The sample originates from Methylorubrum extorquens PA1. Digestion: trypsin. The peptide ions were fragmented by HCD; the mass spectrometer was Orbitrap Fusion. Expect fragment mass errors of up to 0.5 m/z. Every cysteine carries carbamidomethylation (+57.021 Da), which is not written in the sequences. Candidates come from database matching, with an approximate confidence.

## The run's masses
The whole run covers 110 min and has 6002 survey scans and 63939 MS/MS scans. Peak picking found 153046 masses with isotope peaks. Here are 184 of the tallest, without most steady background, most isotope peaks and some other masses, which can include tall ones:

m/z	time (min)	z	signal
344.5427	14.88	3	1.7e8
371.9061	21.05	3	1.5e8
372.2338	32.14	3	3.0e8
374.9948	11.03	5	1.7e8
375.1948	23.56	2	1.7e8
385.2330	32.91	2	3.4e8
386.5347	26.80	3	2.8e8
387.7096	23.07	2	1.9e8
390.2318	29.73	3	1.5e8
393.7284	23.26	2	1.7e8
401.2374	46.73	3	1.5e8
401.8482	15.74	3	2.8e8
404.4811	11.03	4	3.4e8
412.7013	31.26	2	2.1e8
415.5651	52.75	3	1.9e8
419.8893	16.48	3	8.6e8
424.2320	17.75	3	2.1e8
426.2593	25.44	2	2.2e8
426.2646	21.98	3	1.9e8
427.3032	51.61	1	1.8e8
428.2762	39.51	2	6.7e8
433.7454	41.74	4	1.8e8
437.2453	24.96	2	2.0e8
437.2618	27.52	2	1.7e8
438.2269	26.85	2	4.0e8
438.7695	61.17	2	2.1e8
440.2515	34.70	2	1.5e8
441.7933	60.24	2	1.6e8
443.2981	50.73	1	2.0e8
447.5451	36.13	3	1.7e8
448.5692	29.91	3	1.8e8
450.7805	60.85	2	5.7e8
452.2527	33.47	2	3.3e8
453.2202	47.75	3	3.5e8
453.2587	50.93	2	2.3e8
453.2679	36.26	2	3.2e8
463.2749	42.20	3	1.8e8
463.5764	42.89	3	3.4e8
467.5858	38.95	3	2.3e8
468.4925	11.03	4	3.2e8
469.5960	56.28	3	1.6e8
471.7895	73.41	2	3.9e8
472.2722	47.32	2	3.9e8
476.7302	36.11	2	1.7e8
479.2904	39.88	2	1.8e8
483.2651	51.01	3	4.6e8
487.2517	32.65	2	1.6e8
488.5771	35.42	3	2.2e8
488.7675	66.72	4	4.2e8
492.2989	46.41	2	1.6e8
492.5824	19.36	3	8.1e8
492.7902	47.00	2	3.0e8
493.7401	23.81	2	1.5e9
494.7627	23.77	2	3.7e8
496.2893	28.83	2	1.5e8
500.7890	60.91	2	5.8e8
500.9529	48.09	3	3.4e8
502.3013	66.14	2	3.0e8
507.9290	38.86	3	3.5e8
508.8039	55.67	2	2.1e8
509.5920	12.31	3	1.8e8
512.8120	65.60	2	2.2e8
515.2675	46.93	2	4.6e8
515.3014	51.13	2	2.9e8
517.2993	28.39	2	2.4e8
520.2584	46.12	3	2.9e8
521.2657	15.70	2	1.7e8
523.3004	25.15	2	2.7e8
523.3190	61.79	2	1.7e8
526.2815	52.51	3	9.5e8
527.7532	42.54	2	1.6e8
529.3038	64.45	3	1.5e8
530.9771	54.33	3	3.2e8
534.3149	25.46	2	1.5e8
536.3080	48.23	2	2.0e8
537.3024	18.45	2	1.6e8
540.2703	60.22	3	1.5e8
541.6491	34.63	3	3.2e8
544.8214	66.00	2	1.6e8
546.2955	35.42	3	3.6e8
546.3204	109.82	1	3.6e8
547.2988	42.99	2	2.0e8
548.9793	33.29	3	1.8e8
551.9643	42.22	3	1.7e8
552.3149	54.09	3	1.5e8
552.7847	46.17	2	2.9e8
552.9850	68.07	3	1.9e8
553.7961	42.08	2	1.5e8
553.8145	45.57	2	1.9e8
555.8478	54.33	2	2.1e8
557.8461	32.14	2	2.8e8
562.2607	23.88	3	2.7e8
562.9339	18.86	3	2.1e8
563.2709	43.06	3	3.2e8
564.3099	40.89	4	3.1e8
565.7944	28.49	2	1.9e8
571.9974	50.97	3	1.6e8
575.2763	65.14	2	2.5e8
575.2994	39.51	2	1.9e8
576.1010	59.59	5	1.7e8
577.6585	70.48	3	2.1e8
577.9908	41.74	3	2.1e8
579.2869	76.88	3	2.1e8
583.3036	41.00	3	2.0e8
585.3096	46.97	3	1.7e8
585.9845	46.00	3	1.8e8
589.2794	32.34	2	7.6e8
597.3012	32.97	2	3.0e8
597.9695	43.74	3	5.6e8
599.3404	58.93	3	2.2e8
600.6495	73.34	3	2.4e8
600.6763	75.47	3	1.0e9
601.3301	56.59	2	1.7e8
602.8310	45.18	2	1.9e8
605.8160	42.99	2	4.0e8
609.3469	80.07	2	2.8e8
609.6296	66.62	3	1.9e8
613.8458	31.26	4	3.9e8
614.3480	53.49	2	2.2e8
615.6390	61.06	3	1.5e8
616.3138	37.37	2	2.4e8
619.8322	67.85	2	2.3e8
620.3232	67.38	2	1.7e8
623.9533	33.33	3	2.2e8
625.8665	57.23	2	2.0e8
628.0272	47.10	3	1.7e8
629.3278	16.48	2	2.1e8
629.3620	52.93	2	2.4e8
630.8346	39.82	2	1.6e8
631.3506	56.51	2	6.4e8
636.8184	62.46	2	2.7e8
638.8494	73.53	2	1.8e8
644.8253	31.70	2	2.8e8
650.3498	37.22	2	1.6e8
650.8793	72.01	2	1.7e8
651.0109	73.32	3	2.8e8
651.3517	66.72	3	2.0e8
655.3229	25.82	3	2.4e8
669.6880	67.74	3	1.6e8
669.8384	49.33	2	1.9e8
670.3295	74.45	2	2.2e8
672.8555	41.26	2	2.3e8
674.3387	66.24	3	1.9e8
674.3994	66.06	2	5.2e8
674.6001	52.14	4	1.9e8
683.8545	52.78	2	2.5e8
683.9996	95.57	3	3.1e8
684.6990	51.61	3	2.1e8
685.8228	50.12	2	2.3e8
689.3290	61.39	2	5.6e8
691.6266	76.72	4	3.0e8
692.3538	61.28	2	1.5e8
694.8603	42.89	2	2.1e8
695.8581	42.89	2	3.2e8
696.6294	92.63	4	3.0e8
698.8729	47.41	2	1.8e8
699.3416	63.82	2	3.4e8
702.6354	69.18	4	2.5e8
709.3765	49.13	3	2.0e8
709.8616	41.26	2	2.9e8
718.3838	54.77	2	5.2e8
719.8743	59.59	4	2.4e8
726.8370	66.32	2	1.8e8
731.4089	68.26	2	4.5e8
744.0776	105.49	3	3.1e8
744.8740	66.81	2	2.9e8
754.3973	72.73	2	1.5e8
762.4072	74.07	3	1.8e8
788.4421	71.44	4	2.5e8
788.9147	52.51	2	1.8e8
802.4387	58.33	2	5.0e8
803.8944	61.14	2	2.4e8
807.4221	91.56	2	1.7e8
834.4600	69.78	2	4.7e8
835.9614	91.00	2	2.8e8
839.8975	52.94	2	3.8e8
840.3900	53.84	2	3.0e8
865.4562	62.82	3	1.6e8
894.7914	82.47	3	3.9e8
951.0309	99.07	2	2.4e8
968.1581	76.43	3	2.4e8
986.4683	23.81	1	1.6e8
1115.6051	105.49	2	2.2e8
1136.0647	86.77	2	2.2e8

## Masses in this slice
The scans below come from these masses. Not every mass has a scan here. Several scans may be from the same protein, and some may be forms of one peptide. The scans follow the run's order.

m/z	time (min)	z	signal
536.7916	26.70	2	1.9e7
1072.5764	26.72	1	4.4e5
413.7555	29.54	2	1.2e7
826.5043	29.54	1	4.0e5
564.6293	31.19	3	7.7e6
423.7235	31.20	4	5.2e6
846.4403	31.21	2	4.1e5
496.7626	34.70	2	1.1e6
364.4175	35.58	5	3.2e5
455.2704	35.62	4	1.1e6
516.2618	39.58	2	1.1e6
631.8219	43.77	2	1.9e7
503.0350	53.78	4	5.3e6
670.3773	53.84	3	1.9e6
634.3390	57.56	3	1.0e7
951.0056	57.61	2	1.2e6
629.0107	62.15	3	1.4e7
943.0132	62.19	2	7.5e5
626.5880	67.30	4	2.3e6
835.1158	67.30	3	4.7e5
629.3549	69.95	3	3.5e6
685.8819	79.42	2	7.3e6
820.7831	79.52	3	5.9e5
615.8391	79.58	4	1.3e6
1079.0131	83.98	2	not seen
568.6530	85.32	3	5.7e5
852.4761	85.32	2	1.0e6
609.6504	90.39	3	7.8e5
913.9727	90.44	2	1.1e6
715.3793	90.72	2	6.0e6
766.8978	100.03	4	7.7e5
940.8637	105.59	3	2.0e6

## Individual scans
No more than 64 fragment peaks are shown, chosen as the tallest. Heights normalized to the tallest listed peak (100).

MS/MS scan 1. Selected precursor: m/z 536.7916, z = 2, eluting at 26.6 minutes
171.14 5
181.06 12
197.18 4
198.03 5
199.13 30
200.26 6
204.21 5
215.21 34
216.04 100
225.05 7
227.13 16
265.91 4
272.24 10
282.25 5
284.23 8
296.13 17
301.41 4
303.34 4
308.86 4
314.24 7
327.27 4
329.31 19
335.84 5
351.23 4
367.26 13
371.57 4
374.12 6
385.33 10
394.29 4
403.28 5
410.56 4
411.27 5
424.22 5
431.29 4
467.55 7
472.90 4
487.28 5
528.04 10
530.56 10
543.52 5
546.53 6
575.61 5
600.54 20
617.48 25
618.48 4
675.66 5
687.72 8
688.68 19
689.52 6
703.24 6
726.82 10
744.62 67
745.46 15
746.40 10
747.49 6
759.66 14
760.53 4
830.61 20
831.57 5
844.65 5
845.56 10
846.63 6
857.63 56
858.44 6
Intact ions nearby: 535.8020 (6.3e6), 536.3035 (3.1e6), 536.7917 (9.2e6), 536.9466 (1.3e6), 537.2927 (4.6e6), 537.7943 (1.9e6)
Peak annotations: 272.24 = y2; 371.57 = y3; 543.52 = y5; 600.54 = y6; 687.72 = y7; 744.62 = y8; 857.63 = y9; 216.04 = b2; 329.31 = b3; 530.56 = b6; 199.13 = b2-NH3; 301.41 = a3; 528.04 = p-H2O++; 745.46 = y8 13C; 858.44 = y9 13C
Plausible peptides:
- SQLGSGTAVPR: 0.99
From: Carbamoyl phosphate synthase large chain (carB, A0AAX3WIG1, Methylorubrum extorquens)

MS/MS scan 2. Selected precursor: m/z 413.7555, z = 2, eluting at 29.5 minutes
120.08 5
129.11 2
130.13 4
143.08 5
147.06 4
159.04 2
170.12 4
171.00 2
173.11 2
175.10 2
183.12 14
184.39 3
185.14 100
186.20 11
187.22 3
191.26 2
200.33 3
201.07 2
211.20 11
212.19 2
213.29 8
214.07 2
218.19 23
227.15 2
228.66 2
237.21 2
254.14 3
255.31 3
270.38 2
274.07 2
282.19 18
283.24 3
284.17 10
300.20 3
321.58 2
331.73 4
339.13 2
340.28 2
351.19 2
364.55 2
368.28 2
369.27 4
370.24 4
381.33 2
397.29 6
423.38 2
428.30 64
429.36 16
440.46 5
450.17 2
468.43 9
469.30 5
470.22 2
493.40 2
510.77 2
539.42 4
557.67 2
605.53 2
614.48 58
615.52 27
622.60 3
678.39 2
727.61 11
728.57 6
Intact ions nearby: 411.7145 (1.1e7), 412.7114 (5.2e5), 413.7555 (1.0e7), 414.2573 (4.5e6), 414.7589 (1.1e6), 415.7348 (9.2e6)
Peak annotations: 147.06 = y1; 218.19 = y2; 428.30 = y4; 614.48 = y6; 727.61 = y7; 213.29 = b2; 129.11 = y1-H2O; 130.13 = y1-NH3; 539.42 = y5-H2O; 185.14 = a2; 468.43 = a5; 429.36 = y4 13C; 615.52 = y6 13C; 728.57 = y7 13C
Plausible peptides:
- VIGEPIAK: 0.99
From: Carbamoyl phosphate synthase large chain (carB, A0AAX3WIG1, Methylorubrum extorquens)

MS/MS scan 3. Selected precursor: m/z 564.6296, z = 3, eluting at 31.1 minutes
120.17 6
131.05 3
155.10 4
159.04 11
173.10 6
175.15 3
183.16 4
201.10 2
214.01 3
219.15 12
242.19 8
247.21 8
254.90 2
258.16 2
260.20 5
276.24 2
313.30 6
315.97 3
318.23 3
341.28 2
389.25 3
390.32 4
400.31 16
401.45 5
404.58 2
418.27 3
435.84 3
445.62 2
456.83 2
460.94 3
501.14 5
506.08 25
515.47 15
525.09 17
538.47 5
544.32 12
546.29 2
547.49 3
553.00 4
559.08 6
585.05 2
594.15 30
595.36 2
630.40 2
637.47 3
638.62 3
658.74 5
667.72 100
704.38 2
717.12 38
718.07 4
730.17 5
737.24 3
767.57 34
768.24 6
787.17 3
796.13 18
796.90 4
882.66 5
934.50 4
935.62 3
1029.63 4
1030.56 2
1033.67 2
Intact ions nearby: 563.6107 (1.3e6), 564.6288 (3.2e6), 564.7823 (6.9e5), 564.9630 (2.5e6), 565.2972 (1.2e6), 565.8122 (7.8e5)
Peak annotations: 175.15 = y1; 400.31 = y3; 515.47 = y4; 630.40 = y5; 544.32 = y9++; 594.15 = y10++; 667.72 = y11++; 717.12 = y12++; 767.57 = y13++; 796.13 = y14++; 159.04 = b2; 260.20 = b3; 525.09 = y14-H2O+++; 242.19 = b3-H2O; 341.28 = b4-H2O; 506.08 = b5 or y13-H2O+++; 120.17 = immonium F; 401.45 = y3 13C
Plausible peptides:
- TGTVFVSVRDDDKPR: 0.99
From: Carbamoyl phosphate synthase large chain (carB, A0AAX3WIG1, Methylorubrum extorquens)

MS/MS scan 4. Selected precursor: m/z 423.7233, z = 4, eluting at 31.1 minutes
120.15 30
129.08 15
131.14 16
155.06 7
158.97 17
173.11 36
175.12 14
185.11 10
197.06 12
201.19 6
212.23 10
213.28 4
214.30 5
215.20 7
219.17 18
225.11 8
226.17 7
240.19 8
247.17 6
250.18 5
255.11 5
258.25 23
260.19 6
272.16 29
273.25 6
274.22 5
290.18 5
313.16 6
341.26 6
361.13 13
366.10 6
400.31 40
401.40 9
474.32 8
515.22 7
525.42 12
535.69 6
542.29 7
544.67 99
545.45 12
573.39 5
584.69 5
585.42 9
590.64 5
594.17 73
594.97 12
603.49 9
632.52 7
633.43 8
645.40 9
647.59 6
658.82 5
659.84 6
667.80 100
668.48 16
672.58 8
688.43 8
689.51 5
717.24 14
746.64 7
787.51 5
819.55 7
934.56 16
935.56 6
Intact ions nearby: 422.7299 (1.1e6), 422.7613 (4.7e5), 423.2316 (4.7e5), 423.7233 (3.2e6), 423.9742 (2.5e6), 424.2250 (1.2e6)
The same neutral mass as scan 3, in a different charge state and at about the same time. Shared peaks include scan 3's b3, y1, y3, y4, y9++, y10++, y11++ and y12++.
Peak annotations: 175.12 = y1; 272.16 = y2; 400.31 = y3; 515.22 = y4; 258.25 = y4++; 544.67 = y9++; 594.17 = y10++; 667.80 = y11++; 717.24 = y12++; 158.97 = b2; 260.19 = b3; 255.11 = y2-NH3; 341.26 = b4-H2O; 131.14 = a2; 120.15 = immonium F; 401.40 = y3 13C
Plausible peptides:
- TGTVFVSVRDDDKPR: 0.99
From: Carbamoyl phosphate synthase large chain (carB, A0AAX3WIG1, Methylorubrum extorquens)

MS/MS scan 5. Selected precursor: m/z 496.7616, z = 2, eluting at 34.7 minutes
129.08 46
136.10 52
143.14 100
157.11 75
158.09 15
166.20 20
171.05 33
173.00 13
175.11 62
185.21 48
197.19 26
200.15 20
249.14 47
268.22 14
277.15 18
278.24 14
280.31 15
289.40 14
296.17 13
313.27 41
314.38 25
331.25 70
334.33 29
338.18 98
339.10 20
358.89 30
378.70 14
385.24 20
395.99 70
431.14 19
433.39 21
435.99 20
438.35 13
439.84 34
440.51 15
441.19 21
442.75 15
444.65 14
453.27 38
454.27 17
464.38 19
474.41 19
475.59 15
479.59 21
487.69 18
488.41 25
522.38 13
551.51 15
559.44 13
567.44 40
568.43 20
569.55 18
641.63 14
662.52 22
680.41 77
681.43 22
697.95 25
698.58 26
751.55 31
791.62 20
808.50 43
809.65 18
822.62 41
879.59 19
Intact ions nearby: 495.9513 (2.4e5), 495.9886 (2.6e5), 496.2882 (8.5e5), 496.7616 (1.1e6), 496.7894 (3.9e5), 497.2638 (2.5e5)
Peak annotations: 175.11 = y1; 338.18 = y2; 453.27 = y3; 567.44 = y4; 680.41 = y5; 808.50 = y6; 879.59 = y7; 440.51 = y7++; 185.21 = b2; 313.27 = b3; 296.17 = b3-NH3; 522.38 = b5-H2O; 157.11 = a2 or y1-H2O; 487.69 = p-H2O++; 136.10 = immonium Y; 681.43 = y5 13C; 809.65 = y6 13C
Plausible peptides:
- LAQLNDYR: 0.99
From: DUF4349 domain-containing protein (BK022_22980, A0A1S1P0X4, Methylorubrum extorquens)

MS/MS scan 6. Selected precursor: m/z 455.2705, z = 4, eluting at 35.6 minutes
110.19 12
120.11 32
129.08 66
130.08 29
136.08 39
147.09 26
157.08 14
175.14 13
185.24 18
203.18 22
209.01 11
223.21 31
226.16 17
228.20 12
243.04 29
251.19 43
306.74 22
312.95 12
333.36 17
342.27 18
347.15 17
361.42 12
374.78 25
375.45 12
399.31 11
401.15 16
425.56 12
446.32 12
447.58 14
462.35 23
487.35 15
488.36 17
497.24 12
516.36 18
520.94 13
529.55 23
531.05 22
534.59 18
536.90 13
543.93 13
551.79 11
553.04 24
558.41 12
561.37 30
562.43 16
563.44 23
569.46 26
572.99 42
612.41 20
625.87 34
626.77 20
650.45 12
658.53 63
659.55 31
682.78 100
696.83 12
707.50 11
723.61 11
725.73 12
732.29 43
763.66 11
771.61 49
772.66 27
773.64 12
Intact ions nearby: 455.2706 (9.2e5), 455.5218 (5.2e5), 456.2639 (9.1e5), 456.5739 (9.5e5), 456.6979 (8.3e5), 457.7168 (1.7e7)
Peak annotations: 147.09 = y1; 347.15 = y3; 462.35 = y4; 561.37 = y5; 625.87 = y11++; 682.78 = y12++; 732.29 = y13++; 228.20 = b2; 572.99 = b10++; 129.08 = y1-H2O; 110.19 = immonium H
Plausible peptides:
- INKVLEGRPHIVDSIK: 0.99
From: Carbamoyl phosphate synthase large chain (carB, A0AAX3WIG1, Methylorubrum extorquens)

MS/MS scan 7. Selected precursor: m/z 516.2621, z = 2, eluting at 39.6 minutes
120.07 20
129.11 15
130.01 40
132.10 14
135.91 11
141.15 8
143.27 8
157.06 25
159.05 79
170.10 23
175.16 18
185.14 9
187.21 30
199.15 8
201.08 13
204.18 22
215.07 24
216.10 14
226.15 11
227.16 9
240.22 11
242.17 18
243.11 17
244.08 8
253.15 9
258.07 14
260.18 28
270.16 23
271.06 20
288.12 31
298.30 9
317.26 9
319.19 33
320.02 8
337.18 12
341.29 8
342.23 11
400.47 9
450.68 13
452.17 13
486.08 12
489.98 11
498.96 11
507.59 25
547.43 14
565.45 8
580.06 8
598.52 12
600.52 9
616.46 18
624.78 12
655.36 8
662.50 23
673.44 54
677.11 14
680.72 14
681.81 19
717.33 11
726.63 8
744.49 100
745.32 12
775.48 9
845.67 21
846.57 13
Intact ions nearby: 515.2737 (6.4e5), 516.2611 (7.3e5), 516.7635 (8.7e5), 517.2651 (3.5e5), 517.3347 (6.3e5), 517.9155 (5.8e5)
Peak annotations: 204.18 = y2; 319.19 = y3; 616.46 = y6; 673.44 = y7; 744.49 = y8; 845.67 = y9; 288.12 = b2; 600.52 = b6; 129.11 = y1-H2O; 187.21 = y2-NH3; 655.36 = y7-H2O; 726.63 = y8-H2O; 270.16 = b2-H2O; 341.29 = b3-H2O; 260.18 = a2 or y5++; 507.59 = p-H2O++; 745.32 = y8 13C; 846.57 = y9 13C
Plausible peptides:
- WTAGPSIDGK: 0.99
From: Catalase (BK022_07855, A0A1S1P294, Methylorubrum extorquens)

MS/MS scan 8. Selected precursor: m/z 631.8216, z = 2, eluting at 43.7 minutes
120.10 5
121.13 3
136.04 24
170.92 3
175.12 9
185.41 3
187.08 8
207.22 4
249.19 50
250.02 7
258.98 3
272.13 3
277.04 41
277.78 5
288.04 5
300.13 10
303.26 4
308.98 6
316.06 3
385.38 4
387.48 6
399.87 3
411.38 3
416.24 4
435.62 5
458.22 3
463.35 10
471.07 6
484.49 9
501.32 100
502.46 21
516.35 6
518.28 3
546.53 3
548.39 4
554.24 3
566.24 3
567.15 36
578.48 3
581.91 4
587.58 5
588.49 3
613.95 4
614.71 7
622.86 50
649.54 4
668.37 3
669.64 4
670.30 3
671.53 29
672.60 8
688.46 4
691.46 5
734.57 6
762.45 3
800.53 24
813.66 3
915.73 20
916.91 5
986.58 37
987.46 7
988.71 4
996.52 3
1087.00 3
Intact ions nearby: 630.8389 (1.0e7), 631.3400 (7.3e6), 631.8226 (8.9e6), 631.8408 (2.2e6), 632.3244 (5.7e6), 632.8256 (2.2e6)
Peak annotations: 175.12 = y1; 303.26 = y2; 501.32 = y4; 671.53 = y6; 800.53 = y7; 915.73 = y8; 986.58 = y9; 277.04 = b2; 463.35 = b4; 649.54 = b6; 762.45 = b7; 484.49 = y4-NH3; 249.19 = a2; 622.86 = p-H2O++; 502.46 = y4 13C; 672.60 = y6 13C; 916.91 = y8 13C; 987.46 = y9 13C
Plausible peptides:
- YLADEGIPTQR: 0.99
From: Carbamoyl phosphate synthase large chain (carB, A0AAX3WIG1, Methylorubrum extorquens)

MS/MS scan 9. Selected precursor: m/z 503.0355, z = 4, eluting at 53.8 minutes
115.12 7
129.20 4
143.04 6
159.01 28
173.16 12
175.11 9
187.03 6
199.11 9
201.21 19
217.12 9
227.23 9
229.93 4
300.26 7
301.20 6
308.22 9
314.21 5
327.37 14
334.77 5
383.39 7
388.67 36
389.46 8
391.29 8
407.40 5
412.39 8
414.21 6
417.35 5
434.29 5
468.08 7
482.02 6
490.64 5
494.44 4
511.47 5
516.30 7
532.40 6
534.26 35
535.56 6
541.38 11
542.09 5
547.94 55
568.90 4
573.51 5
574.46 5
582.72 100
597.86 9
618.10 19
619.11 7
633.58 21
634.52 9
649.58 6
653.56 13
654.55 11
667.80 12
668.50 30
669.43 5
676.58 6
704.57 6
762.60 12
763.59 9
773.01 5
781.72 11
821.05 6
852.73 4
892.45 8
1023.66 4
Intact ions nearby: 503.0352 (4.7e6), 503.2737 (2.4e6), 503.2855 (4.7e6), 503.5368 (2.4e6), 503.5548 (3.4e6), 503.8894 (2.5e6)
Peak annotations: 175.11 = y1; 417.35 = y3; 653.56 = y5; 327.37 = y5++; 781.72 = y6; 534.26 = y9++; 582.72 = y10++; 618.10 = y11++; 412.39 = y11+++; 667.80 = y12++; 821.05 = y15++; 547.94 = y15+++; 676.58 = b7; 388.67 = y10+++ or b8++
Plausible peptides:
- AAPEPPLVAPGLDKHVIER: 0.99
From: UPF0104 family protein (BK022_07340, A0A1S1P6C8, Methylorubrum extorquens)

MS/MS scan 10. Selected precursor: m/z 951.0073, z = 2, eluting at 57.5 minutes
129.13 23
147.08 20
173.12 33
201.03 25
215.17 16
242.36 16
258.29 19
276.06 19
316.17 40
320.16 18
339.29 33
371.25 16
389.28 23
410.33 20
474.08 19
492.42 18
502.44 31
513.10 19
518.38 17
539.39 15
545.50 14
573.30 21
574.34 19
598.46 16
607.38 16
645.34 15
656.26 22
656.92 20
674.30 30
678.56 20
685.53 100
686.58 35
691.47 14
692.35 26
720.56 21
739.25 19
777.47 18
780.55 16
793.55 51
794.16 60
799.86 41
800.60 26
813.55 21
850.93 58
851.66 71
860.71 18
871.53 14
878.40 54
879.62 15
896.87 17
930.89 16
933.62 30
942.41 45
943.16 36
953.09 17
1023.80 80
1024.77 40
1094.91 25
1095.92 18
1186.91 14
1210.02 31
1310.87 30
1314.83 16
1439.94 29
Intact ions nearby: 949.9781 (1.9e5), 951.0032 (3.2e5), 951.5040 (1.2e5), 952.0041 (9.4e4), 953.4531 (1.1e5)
Peak annotations: 147.08 = y1; 276.06 = y2; 389.28 = y3; 685.53 = y6; 813.55 = y7; 1023.80 = y9; 1094.91 = y10; 1210.02 = y11; 1310.87 = y12; 656.26 = y12++; 691.47 = y13++; 793.55 = y15++; 850.93 = y16++; 201.03 = b2; 316.17 = b3; 692.35 = b7; 878.40 = b9; 129.13 = y1-H2O; 258.29 = y2-H2O; 502.44 = b5-H2O; 573.30 = b6-H2O; 674.30 = b7-H2O; 173.12 = a2; 492.42 = a5; 942.41 = p-H2O++; 686.58 = y6 13C; 1024.77 = y9 13C; 1095.92 = y10 13C
Plausible peptides:
- TVDFGATDAPLKPAQLEK: 0.99
From: Phosphate-binding protein PstS (Mchl_5180, B7KV03, Methylorubrum extorquens)

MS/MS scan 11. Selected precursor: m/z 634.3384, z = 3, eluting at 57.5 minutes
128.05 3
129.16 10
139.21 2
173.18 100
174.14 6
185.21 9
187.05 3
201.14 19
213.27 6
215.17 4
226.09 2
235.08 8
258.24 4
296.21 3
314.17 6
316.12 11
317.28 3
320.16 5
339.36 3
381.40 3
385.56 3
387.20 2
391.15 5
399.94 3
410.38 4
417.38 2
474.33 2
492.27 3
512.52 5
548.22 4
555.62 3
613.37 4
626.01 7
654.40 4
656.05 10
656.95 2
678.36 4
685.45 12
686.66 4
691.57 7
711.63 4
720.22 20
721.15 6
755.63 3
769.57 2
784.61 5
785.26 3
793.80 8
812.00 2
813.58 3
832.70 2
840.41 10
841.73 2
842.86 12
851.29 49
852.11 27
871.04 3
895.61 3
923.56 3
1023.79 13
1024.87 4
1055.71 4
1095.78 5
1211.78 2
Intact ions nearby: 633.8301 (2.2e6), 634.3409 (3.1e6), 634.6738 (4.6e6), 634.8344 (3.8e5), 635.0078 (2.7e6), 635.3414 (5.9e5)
Same neutral mass as scan 10, in a different charge state and at about the same time. Recurring here: that scan's b2, b3, y6, y9, y12++, y13++, y15++ and y16++.
Peak annotations: 685.45 = y6; 1023.79 = y9; 512.52 = y9++; 656.05 = y12++; 691.57 = y13++; 720.22 = y14++; 793.80 = y15++; 851.29 = y16++; 201.14 = b2; 316.12 = b3; 129.16 = y1-H2O; 258.24 = y2-H2O; 173.18 = a2; 1024.87 = y9 13C
Plausible peptides:
- TVDFGATDAPLKPAQLEK: 0.99
From: Phosphate-binding protein PstS (Mchl_5180, B7KV03, Methylorubrum extorquens)

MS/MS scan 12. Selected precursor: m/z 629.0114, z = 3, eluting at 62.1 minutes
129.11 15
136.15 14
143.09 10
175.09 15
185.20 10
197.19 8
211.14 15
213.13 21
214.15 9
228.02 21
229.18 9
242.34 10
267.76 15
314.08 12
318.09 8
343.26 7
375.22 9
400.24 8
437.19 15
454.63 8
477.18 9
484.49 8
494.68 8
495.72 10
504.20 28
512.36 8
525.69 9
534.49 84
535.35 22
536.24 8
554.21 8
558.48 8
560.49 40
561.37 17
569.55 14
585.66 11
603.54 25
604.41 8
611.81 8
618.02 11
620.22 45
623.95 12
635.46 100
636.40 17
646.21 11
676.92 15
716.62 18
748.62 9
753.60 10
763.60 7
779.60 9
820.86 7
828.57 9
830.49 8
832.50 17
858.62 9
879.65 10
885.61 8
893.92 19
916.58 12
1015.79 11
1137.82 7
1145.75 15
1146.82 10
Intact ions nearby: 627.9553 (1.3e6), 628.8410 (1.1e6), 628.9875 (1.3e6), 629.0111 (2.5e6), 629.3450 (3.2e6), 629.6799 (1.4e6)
Peak annotations: 175.09 = y1; 437.19 = y3; 534.49 = y4; 267.76 = y4++; 635.46 = y5; 748.62 = y6; 1145.75 = y10; 228.02 = b2; 343.26 = b3; 400.24 = b4; 477.18 = b9++; 512.36 = b10++; 1137.82 = b11; 569.55 = b11++; 211.14 = b2-NH3; 560.49 = b11-H2O++; 136.15 = immonium Y; 535.35 = y4 13C; 636.40 = y5 13C; 1146.82 = y10 13C
Plausible peptides:
- LNDGVKLPDANITPVYR: 0.99
From: Phosphate-binding protein PstS (Mchl_5180, B7KV03, Methylorubrum extorquens)

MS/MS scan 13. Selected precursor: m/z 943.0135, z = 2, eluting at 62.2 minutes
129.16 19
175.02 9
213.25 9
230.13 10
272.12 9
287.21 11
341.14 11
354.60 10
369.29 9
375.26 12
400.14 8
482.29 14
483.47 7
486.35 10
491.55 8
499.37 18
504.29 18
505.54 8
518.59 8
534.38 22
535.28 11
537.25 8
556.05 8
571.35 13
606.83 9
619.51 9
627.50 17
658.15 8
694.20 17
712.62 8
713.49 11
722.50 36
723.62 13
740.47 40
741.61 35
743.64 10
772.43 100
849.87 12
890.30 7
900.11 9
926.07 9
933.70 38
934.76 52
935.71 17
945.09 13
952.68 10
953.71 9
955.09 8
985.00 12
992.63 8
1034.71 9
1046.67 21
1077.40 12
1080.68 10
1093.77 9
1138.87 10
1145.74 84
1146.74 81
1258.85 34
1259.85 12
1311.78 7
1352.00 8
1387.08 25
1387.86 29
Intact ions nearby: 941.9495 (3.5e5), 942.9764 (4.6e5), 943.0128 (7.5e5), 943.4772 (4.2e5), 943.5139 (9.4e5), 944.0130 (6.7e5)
Peak annotations: 534.38 = y4; 933.70 = y8; 1145.74 = y10; 1258.85 = y11; 694.20 = y12++; 743.64 = y13++; 772.43 = y14++; 499.37 = b5; 627.50 = b6; 740.47 = b7; 952.68 = b9; 1352.00 = b13; 482.29 = b5-NH3; 722.50 = b7-H2O; 712.62 = a7; 535.28 = y4 13C; 1259.85 = y11 13C
Plausible peptides:
- LNDGVKLPDANITPVYR: 0.99
From: Phosphate-binding protein PstS (Mchl_5180, B7KV03, Methylorubrum extorquens)

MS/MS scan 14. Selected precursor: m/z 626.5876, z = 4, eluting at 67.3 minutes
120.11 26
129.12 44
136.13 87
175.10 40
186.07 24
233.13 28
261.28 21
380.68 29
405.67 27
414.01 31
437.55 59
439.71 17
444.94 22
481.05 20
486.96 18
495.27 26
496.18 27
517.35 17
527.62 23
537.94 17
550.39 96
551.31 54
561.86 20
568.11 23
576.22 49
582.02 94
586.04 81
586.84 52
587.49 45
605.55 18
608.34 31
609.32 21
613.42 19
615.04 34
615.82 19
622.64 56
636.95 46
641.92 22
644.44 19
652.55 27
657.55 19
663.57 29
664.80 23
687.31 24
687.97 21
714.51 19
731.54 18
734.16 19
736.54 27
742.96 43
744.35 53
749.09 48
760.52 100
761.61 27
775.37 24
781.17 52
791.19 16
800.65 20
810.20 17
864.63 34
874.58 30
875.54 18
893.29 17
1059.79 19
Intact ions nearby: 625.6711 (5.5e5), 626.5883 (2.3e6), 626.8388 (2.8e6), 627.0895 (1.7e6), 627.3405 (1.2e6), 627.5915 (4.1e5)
Peak annotations: 175.10 = y1; 550.39 = y4; 663.57 = y5; 760.52 = y6; 874.58 = y7; 1059.79 = y9; 687.31 = y12++; 744.35 = y13++; 800.65 = y14++; 864.63 = y15++; 893.29 = y16++; 781.17 = y21+++; 261.28 = b2; 657.55 = b12-H2O++; 233.13 = a2; 120.11 = immonium F; 136.13 = immonium Y; 761.61 = y6 13C; 875.54 = y7 13C
Plausible peptides:
- YPNDKTGQINTVLGKNPLLFDR: 0.99
From: Carbamoyl phosphate synthase large chain (carB, A0AAX3WIG1, Methylorubrum extorquens)

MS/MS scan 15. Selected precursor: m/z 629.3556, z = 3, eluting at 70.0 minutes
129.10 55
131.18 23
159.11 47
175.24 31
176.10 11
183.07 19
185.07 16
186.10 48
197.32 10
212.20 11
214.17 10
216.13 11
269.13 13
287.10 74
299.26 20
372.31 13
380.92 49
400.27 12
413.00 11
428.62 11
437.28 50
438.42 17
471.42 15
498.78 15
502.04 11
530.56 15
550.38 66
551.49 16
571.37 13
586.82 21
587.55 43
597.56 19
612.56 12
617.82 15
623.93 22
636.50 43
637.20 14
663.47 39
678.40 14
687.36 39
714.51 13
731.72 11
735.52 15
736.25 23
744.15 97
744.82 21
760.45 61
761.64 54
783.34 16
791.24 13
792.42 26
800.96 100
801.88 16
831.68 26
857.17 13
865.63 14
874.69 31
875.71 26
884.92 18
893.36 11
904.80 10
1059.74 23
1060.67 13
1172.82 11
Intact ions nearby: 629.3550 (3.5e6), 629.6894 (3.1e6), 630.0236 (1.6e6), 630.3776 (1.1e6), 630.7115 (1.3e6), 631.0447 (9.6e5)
Compared with scan 14, the neutral mass is about 617.28 Da lighter. Shared peaks include scan 14's y5, y6, y7, y9, y12++, y13++, y14++ and y16++.
Peak annotations: 175.24 = y1; 437.28 = y3; 550.38 = y4; 663.47 = y5; 760.45 = y6; 380.92 = y6++; 874.69 = y7; 502.04 = y8++; 1059.74 = y9; 530.56 = y9++; 1172.82 = y10; 586.82 = y10++; 636.50 = y11++; 687.36 = y12++; 744.15 = y13++; 800.96 = y14++; 893.36 = y16++; 159.11 = b2; 287.10 = b3; 400.27 = b4; 714.51 = b7; 612.56 = b12++; 269.13 = b3-H2O; 131.18 = a2; 372.31 = a4; 438.42 = y3 13C; 551.49 = y4 13C; 1060.67 = y9 13C
Plausible peptides:
- TGQINTVLGKNPLLFDR: 0.99
From: Carbamoyl phosphate synthase large chain (carB, A0AAX3WIG1, Methylorubrum extorquens)

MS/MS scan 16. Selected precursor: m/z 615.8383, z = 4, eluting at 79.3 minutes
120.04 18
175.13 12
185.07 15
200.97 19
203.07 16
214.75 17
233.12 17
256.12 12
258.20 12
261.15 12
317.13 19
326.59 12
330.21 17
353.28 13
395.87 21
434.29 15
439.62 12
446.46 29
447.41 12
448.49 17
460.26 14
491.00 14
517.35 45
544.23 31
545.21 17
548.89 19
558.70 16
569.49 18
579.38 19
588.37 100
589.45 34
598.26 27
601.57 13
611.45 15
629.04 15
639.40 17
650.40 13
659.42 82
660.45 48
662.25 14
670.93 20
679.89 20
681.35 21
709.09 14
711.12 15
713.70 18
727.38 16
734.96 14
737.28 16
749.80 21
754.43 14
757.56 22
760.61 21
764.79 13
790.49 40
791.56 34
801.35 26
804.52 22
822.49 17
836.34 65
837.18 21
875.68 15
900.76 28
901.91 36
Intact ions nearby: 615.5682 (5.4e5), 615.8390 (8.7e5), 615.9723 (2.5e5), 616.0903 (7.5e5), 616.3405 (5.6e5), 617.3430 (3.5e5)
Peak annotations: 317.13 = y3; 517.35 = y5; 588.37 = y6; 659.42 = y7; 330.21 = y7++; 790.49 = y8; 395.87 = y8++; 256.12 = b3; 679.89 = b12++; 836.34 = b16++; 901.91 = b17++; 611.45 = p-H2O++++; 589.45 = y6 13C
Plausible peptides:
- AALLHKVPYYTTLAGAMAAAEGIK: 0.90
From: Carbamoyl phosphate synthase large chain (carB, A0AAX3WIG1, Methylorubrum extorquens)

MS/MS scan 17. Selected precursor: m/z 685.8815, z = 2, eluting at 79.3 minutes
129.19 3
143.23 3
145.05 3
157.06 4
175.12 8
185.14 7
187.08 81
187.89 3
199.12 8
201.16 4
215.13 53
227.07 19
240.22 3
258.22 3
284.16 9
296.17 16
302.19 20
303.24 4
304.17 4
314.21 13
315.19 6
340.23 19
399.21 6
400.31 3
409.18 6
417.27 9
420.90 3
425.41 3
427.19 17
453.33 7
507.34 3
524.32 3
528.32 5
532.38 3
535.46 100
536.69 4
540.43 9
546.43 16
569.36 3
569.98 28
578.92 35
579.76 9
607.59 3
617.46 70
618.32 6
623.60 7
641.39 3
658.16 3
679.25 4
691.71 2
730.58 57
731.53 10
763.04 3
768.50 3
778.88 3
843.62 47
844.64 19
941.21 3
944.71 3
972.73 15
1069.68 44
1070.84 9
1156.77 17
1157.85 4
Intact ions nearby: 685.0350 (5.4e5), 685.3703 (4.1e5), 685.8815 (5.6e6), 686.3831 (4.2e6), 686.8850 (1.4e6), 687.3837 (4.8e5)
Peak annotations: 175.12 = y1; 304.17 = y2; 417.27 = y3; 546.43 = y4; 617.46 = y5; 730.58 = y6; 843.62 = y7; 972.73 = y8; 1069.68 = y9; 535.46 = y9++; 1156.77 = y10; 578.92 = y10++; 215.13 = b2; 302.19 = b3; 641.39 = b6; 569.98 = y10-H2O++; 284.16 = b3-H2O; 623.60 = b6-H2O; 187.08 = a2; 618.32 = y5 13C; 731.53 = y6 13C; 844.64 = y7 13C; 1070.84 = y9 13C; 1157.85 = y10 13C
Plausible peptides:
- TLSPEILAELER: 0.99
From: Carbamoyl phosphate synthase large chain (carB, A0AAX3WIG1, Methylorubrum extorquens)

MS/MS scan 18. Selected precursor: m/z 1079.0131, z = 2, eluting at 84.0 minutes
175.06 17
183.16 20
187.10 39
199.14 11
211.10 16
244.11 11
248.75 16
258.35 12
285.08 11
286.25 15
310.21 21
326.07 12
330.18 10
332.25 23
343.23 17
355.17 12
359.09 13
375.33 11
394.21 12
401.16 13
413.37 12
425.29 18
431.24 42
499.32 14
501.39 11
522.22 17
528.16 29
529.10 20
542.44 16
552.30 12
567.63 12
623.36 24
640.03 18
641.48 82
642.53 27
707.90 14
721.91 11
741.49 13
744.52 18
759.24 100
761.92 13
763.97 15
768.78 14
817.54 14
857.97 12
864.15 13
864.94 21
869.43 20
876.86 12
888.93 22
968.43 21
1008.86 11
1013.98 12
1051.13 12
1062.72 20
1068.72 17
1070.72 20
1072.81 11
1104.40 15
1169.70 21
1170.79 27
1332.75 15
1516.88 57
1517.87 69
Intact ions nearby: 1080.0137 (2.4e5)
Peak annotations: 175.06 = y1; 522.22 = y4; 869.43 = y7; 1068.72 = y9; 1169.70 = y10; 1332.75 = y11; 1516.88 = y13; 759.24 = y13++; 864.15 = y15++; 187.10 = b2; 431.24 = b4; 528.16 = b5; 641.48 = b6; 623.36 = b6-H2O; 642.53 = b6 13C
Plausible peptides:
- VSEDPLPSYTAQTFVDTMR: 0.99
From: Putative L,D-transpeptidase catalytic domain (YkuD) (TK0001_0429, A0A2N9AI89, Methylorubrum extorquens)

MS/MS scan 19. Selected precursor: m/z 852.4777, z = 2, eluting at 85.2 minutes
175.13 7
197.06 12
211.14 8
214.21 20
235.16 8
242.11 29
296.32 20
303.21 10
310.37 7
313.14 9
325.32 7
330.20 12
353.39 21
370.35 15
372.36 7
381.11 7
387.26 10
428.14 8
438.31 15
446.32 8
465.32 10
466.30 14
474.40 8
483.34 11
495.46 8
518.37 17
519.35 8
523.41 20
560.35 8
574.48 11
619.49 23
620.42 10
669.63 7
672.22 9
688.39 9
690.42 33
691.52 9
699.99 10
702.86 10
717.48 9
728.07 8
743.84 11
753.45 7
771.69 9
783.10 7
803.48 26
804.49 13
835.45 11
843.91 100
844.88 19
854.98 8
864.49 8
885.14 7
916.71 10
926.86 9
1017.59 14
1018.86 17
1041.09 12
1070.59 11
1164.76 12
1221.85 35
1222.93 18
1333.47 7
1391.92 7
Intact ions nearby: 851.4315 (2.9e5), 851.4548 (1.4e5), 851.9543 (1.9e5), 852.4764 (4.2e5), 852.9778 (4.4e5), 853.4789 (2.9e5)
Peak annotations: 175.13 = y1; 303.21 = y2; 518.37 = y5; 619.49 = y6; 690.42 = y7; 803.48 = y8; 916.71 = y9; 1017.59 = y10; 1164.76 = y11; 1221.85 = y12; 1391.92 = y14; 242.11 = b2; 313.14 = b3; 370.35 = b4; 483.34 = b5; 387.26 = y3-NH3; 296.32 = b3-NH3; 353.39 = b4-NH3; 465.32 = b5-H2O; 466.30 = b5-NH3; 523.41 = b6-NH3; 669.63 = b7-H2O; 214.21 = a2; 843.91 = p-H2O++; 519.35 = y5 13C; 620.42 = y6 13C; 691.52 = y7 13C; 804.49 = y8 13C; 1222.93 = y12 13C
Plausible peptides:
- QLAGLGFTILATGGTQR: 0.99
From: Carbamoyl phosphate synthase large chain (carB, A0AAX3WIG1, Methylorubrum extorquens)

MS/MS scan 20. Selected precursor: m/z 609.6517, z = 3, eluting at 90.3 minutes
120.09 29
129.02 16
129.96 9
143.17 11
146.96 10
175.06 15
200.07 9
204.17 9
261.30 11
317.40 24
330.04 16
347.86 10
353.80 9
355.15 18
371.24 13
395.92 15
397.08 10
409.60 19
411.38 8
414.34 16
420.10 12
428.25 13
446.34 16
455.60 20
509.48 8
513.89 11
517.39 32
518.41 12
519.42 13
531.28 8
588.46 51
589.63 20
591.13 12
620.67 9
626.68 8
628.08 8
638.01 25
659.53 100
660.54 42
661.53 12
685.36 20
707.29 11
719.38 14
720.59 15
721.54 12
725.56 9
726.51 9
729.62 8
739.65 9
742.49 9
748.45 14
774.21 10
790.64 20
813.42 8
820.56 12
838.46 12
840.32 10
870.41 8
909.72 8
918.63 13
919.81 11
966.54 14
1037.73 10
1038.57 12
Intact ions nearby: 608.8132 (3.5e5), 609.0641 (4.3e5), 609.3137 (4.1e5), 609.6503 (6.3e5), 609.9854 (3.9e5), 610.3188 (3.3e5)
Against scan 16, this peptide measures about 633.39 Da lighter. Recurring here: scan 16's y3, y5, y6, y7, y8 and y8++. Shifted by that mass, divided by the ion's charge: that scan's b16++ to 519.42 (b10++ here).
Peak annotations: 317.40 = y3; 446.34 = y4; 517.39 = y5; 588.46 = y6; 659.53 = y7; 790.64 = y8; 395.92 = y8++; 918.63 = y10; 838.46 = b7; 909.72 = b8; 966.54 = b9; 1037.73 = b10; 519.42 = b10++; 620.67 = b12++; 820.56 = b7-H2O; 725.56 = b6 or y15-H2O++; 518.41 = y5 13C; 589.63 = y6 13C; 660.54 = y7 13C
Plausible peptides:
- VPYYTTLAGAMAAAEGIK: 0.99
From: Carbamoyl phosphate synthase large chain (carB, A0AAX3WIG1, Methylorubrum extorquens)

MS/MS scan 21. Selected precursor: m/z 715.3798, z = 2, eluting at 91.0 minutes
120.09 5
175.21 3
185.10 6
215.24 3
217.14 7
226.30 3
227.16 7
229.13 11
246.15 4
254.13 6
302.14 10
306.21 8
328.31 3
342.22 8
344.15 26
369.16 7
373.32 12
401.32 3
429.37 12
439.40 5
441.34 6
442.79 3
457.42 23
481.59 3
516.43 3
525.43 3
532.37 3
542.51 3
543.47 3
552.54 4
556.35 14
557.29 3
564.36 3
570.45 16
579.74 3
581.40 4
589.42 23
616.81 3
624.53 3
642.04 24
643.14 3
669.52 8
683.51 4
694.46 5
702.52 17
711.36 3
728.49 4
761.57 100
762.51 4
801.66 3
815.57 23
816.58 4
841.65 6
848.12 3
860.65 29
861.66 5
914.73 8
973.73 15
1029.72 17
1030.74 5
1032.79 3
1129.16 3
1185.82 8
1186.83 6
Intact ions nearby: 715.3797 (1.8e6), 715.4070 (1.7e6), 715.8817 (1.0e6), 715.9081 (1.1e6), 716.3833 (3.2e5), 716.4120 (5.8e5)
Peak annotations: 175.21 = y1; 306.21 = y2; 532.37 = y4; 589.42 = y5; 702.52 = y6; 815.57 = y7; 914.73 = y8; 1029.72 = y9; 1185.82 = y11; 642.04 = y12++; 302.14 = b3; 401.32 = b4; 516.43 = b5; 728.49 = b7; 841.65 = b8; 227.16 = b2-H2O; 217.14 = a2; 373.32 = a4; 816.58 = y7 13C; 1030.74 = y9 13C; 1186.83 = y11 13C
Plausible peptides:
- FPGVDVLLGPEMR: 0.99
From: Carbamoyl phosphate synthase large chain (carB, A0AAX3WIG1, Methylorubrum extorquens)

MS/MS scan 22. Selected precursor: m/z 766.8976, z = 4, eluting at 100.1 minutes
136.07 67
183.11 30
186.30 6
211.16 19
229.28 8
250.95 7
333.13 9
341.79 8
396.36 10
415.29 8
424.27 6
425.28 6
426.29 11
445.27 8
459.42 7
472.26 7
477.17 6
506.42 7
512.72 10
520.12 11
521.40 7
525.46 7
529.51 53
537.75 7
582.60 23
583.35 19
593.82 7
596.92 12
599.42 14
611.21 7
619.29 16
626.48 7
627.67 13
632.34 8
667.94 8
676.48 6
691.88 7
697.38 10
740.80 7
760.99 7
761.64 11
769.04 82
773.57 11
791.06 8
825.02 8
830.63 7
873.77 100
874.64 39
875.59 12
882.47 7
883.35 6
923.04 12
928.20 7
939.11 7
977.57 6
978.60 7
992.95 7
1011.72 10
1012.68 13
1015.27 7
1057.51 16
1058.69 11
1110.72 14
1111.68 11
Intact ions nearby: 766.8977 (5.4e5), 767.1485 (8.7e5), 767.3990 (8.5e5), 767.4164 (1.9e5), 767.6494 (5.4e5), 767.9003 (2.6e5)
Peak annotations: 333.13 = y2; 1011.72 = y8; 506.42 = y8++; 1110.72 = y9; 512.72 = y13+++; 825.02 = y14++; 873.77 = y15++; 923.04 = y16++; 415.29 = b4; 599.42 = b6; 1057.51 = b10; 529.51 = b10++; 445.27 = y3-NH3; 136.07 = immonium Y; 1058.69 = b10 13C; 1111.68 = y9 13C
Plausible peptides:
- NGDKLATELDYVPLPDNVVGLIHEEWK: 0.90
From: Phosphate-binding protein PstS (Mchl_5180, B7KV03, Methylorubrum extorquens)

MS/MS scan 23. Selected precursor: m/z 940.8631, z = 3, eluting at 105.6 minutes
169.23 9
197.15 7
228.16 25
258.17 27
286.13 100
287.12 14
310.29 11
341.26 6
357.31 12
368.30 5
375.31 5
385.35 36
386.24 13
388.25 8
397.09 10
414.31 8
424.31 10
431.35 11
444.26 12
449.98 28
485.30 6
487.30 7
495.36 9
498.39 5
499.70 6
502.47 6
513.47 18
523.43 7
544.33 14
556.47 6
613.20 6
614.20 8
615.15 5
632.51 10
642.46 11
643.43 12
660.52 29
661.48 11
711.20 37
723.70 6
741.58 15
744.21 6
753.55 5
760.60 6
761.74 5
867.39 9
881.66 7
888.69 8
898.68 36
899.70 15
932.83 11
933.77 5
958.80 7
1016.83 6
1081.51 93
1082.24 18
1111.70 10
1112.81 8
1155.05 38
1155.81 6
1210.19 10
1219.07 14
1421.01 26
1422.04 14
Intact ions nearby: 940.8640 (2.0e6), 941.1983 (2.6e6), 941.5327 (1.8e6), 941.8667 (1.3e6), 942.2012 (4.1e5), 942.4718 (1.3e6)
Peak annotations: 431.35 = y4; 502.47 = y5; 898.68 = y9; 449.98 = y9++; 499.70 = y10++; 1111.70 = y11; 556.47 = y11++; 613.20 = y12++; 1421.01 = y14; 711.20 = y14++; 760.60 = y15++; 867.39 = y18++; 932.83 = y19++; 1081.51 = y22++; 1155.05 = y23++; 1219.07 = y24++; 286.13 = b3; 385.35 = b4; 513.47 = b5; 660.52 = b6; 228.16 = y2-H2O; 414.31 = y4-NH3; 881.66 = y9-NH3; 495.36 = b5-H2O; 642.46 = b6-H2O; 643.43 = b6-NH3; 258.17 = a3; 632.51 = a6; 357.31 = y3-NH3 or a4; 386.24 = b4 13C; 661.48 = b6 13C; 899.70 = y9 13C; 1112.81 = y11 13C; 1422.04 = y14 13C
Plausible peptides:
- DGLVQFPTVMGGVVPVINVPGIEAGKVK: 0.99
From: Phosphate-binding protein PstS (Mchl_5180, B7KV03, Methylorubrum extorquens)

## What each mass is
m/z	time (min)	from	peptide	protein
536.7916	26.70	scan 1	SQLGSGTAVPR	carB
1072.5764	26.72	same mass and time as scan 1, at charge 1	SQLGSGTAVPR	carB
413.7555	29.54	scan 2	VIGEPIAK	carB
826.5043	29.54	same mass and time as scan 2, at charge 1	VIGEPIAK	carB
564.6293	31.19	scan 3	TGTVFVSVRDDDKPR	carB
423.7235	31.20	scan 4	TGTVFVSVRDDDKPR	carB
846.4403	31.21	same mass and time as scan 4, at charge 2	TGTVFVSVRDDDKPR	carB
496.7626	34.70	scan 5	LAQLNDYR	DUF4349 domain-containing protein (A0A1S1P0X4)
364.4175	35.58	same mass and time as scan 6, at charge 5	INKVLEGRPHIVDSIK	carB
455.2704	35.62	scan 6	INKVLEGRPHIVDSIK	carB
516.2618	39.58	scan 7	WTAGPSIDGK	Catalase (A0A1S1P294)
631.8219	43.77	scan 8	YLADEGIPTQR	carB
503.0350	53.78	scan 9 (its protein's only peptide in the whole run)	AAPEPPLVAPGLDKHVIER	UPF0104 family protein (A0A1S1P6C8) (rests on one peptide)
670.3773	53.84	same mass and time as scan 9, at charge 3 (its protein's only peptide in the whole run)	AAPEPPLVAPGLDKHVIER	UPF0104 family protein (A0A1S1P6C8) (rests on one peptide)
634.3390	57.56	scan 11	TVDFGATDAPLKPAQLEK	Phosphate-binding protein PstS (B7KV03)
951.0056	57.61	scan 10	TVDFGATDAPLKPAQLEK	Phosphate-binding protein PstS (B7KV03)
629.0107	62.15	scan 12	LNDGVKLPDANITPVYR	Phosphate-binding protein PstS (B7KV03)
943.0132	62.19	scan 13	LNDGVKLPDANITPVYR	Phosphate-binding protein PstS (B7KV03)
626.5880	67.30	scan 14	YPNDKTGQINTVLGKNPLLFDR	carB
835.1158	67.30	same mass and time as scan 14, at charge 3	YPNDKTGQINTVLGKNPLLFDR	carB
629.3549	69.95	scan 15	TGQINTVLGKNPLLFDR	carB
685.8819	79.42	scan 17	TLSPEILAELER	carB
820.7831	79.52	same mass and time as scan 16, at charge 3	AALLHKVPYYTTLAGAMAAAEGIK	carB
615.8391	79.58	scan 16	AALLHKVPYYTTLAGAMAAAEGIK	carB
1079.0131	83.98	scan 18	VSEDPLPSYTAQTFVDTMR	Putative L,D-transpeptidase catalytic domain (YkuD) (A0A2N9AI89)
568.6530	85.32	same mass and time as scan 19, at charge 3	QLAGLGFTILATGGTQR	carB
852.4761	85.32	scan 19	QLAGLGFTILATGGTQR	carB
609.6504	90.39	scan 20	VPYYTTLAGAMAAAEGIK	carB
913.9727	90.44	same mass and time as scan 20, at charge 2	VPYYTTLAGAMAAAEGIK	carB
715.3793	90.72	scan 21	FPGVDVLLGPEMR	carB
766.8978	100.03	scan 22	NGDKLATELDYVPLPDNVVGLIHEEWK	Phosphate-binding protein PstS (B7KV03)
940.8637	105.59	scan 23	DGLVQFPTVMGGVVPVINVPGIEAGKVK	Phosphate-binding protein PstS (B7KV03)

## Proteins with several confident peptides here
- Scans 1, 2, 3, 4, 6, 8, 14, 15, 16, 17, 19, 20 and 21: 12 peptides of Carbamoyl phosphate synthase large chain (carB, A0AAX3WIG1, Methylorubrum extorquens). These scans cover residues 818-839, 885-896, 941-948, 984-996, 1015-1040, 1047-1090 and 1116-1139 of its 1157 residues.
- Scans 10, 11, 12, 13, 22 and 23: 4 peptides of Phosphate-binding protein PstS (Mchl_5180, B7KV03, Methylorubrum extorquens). These scans cover residues 71-116, 141-157 and 307-333 of its 346 residues.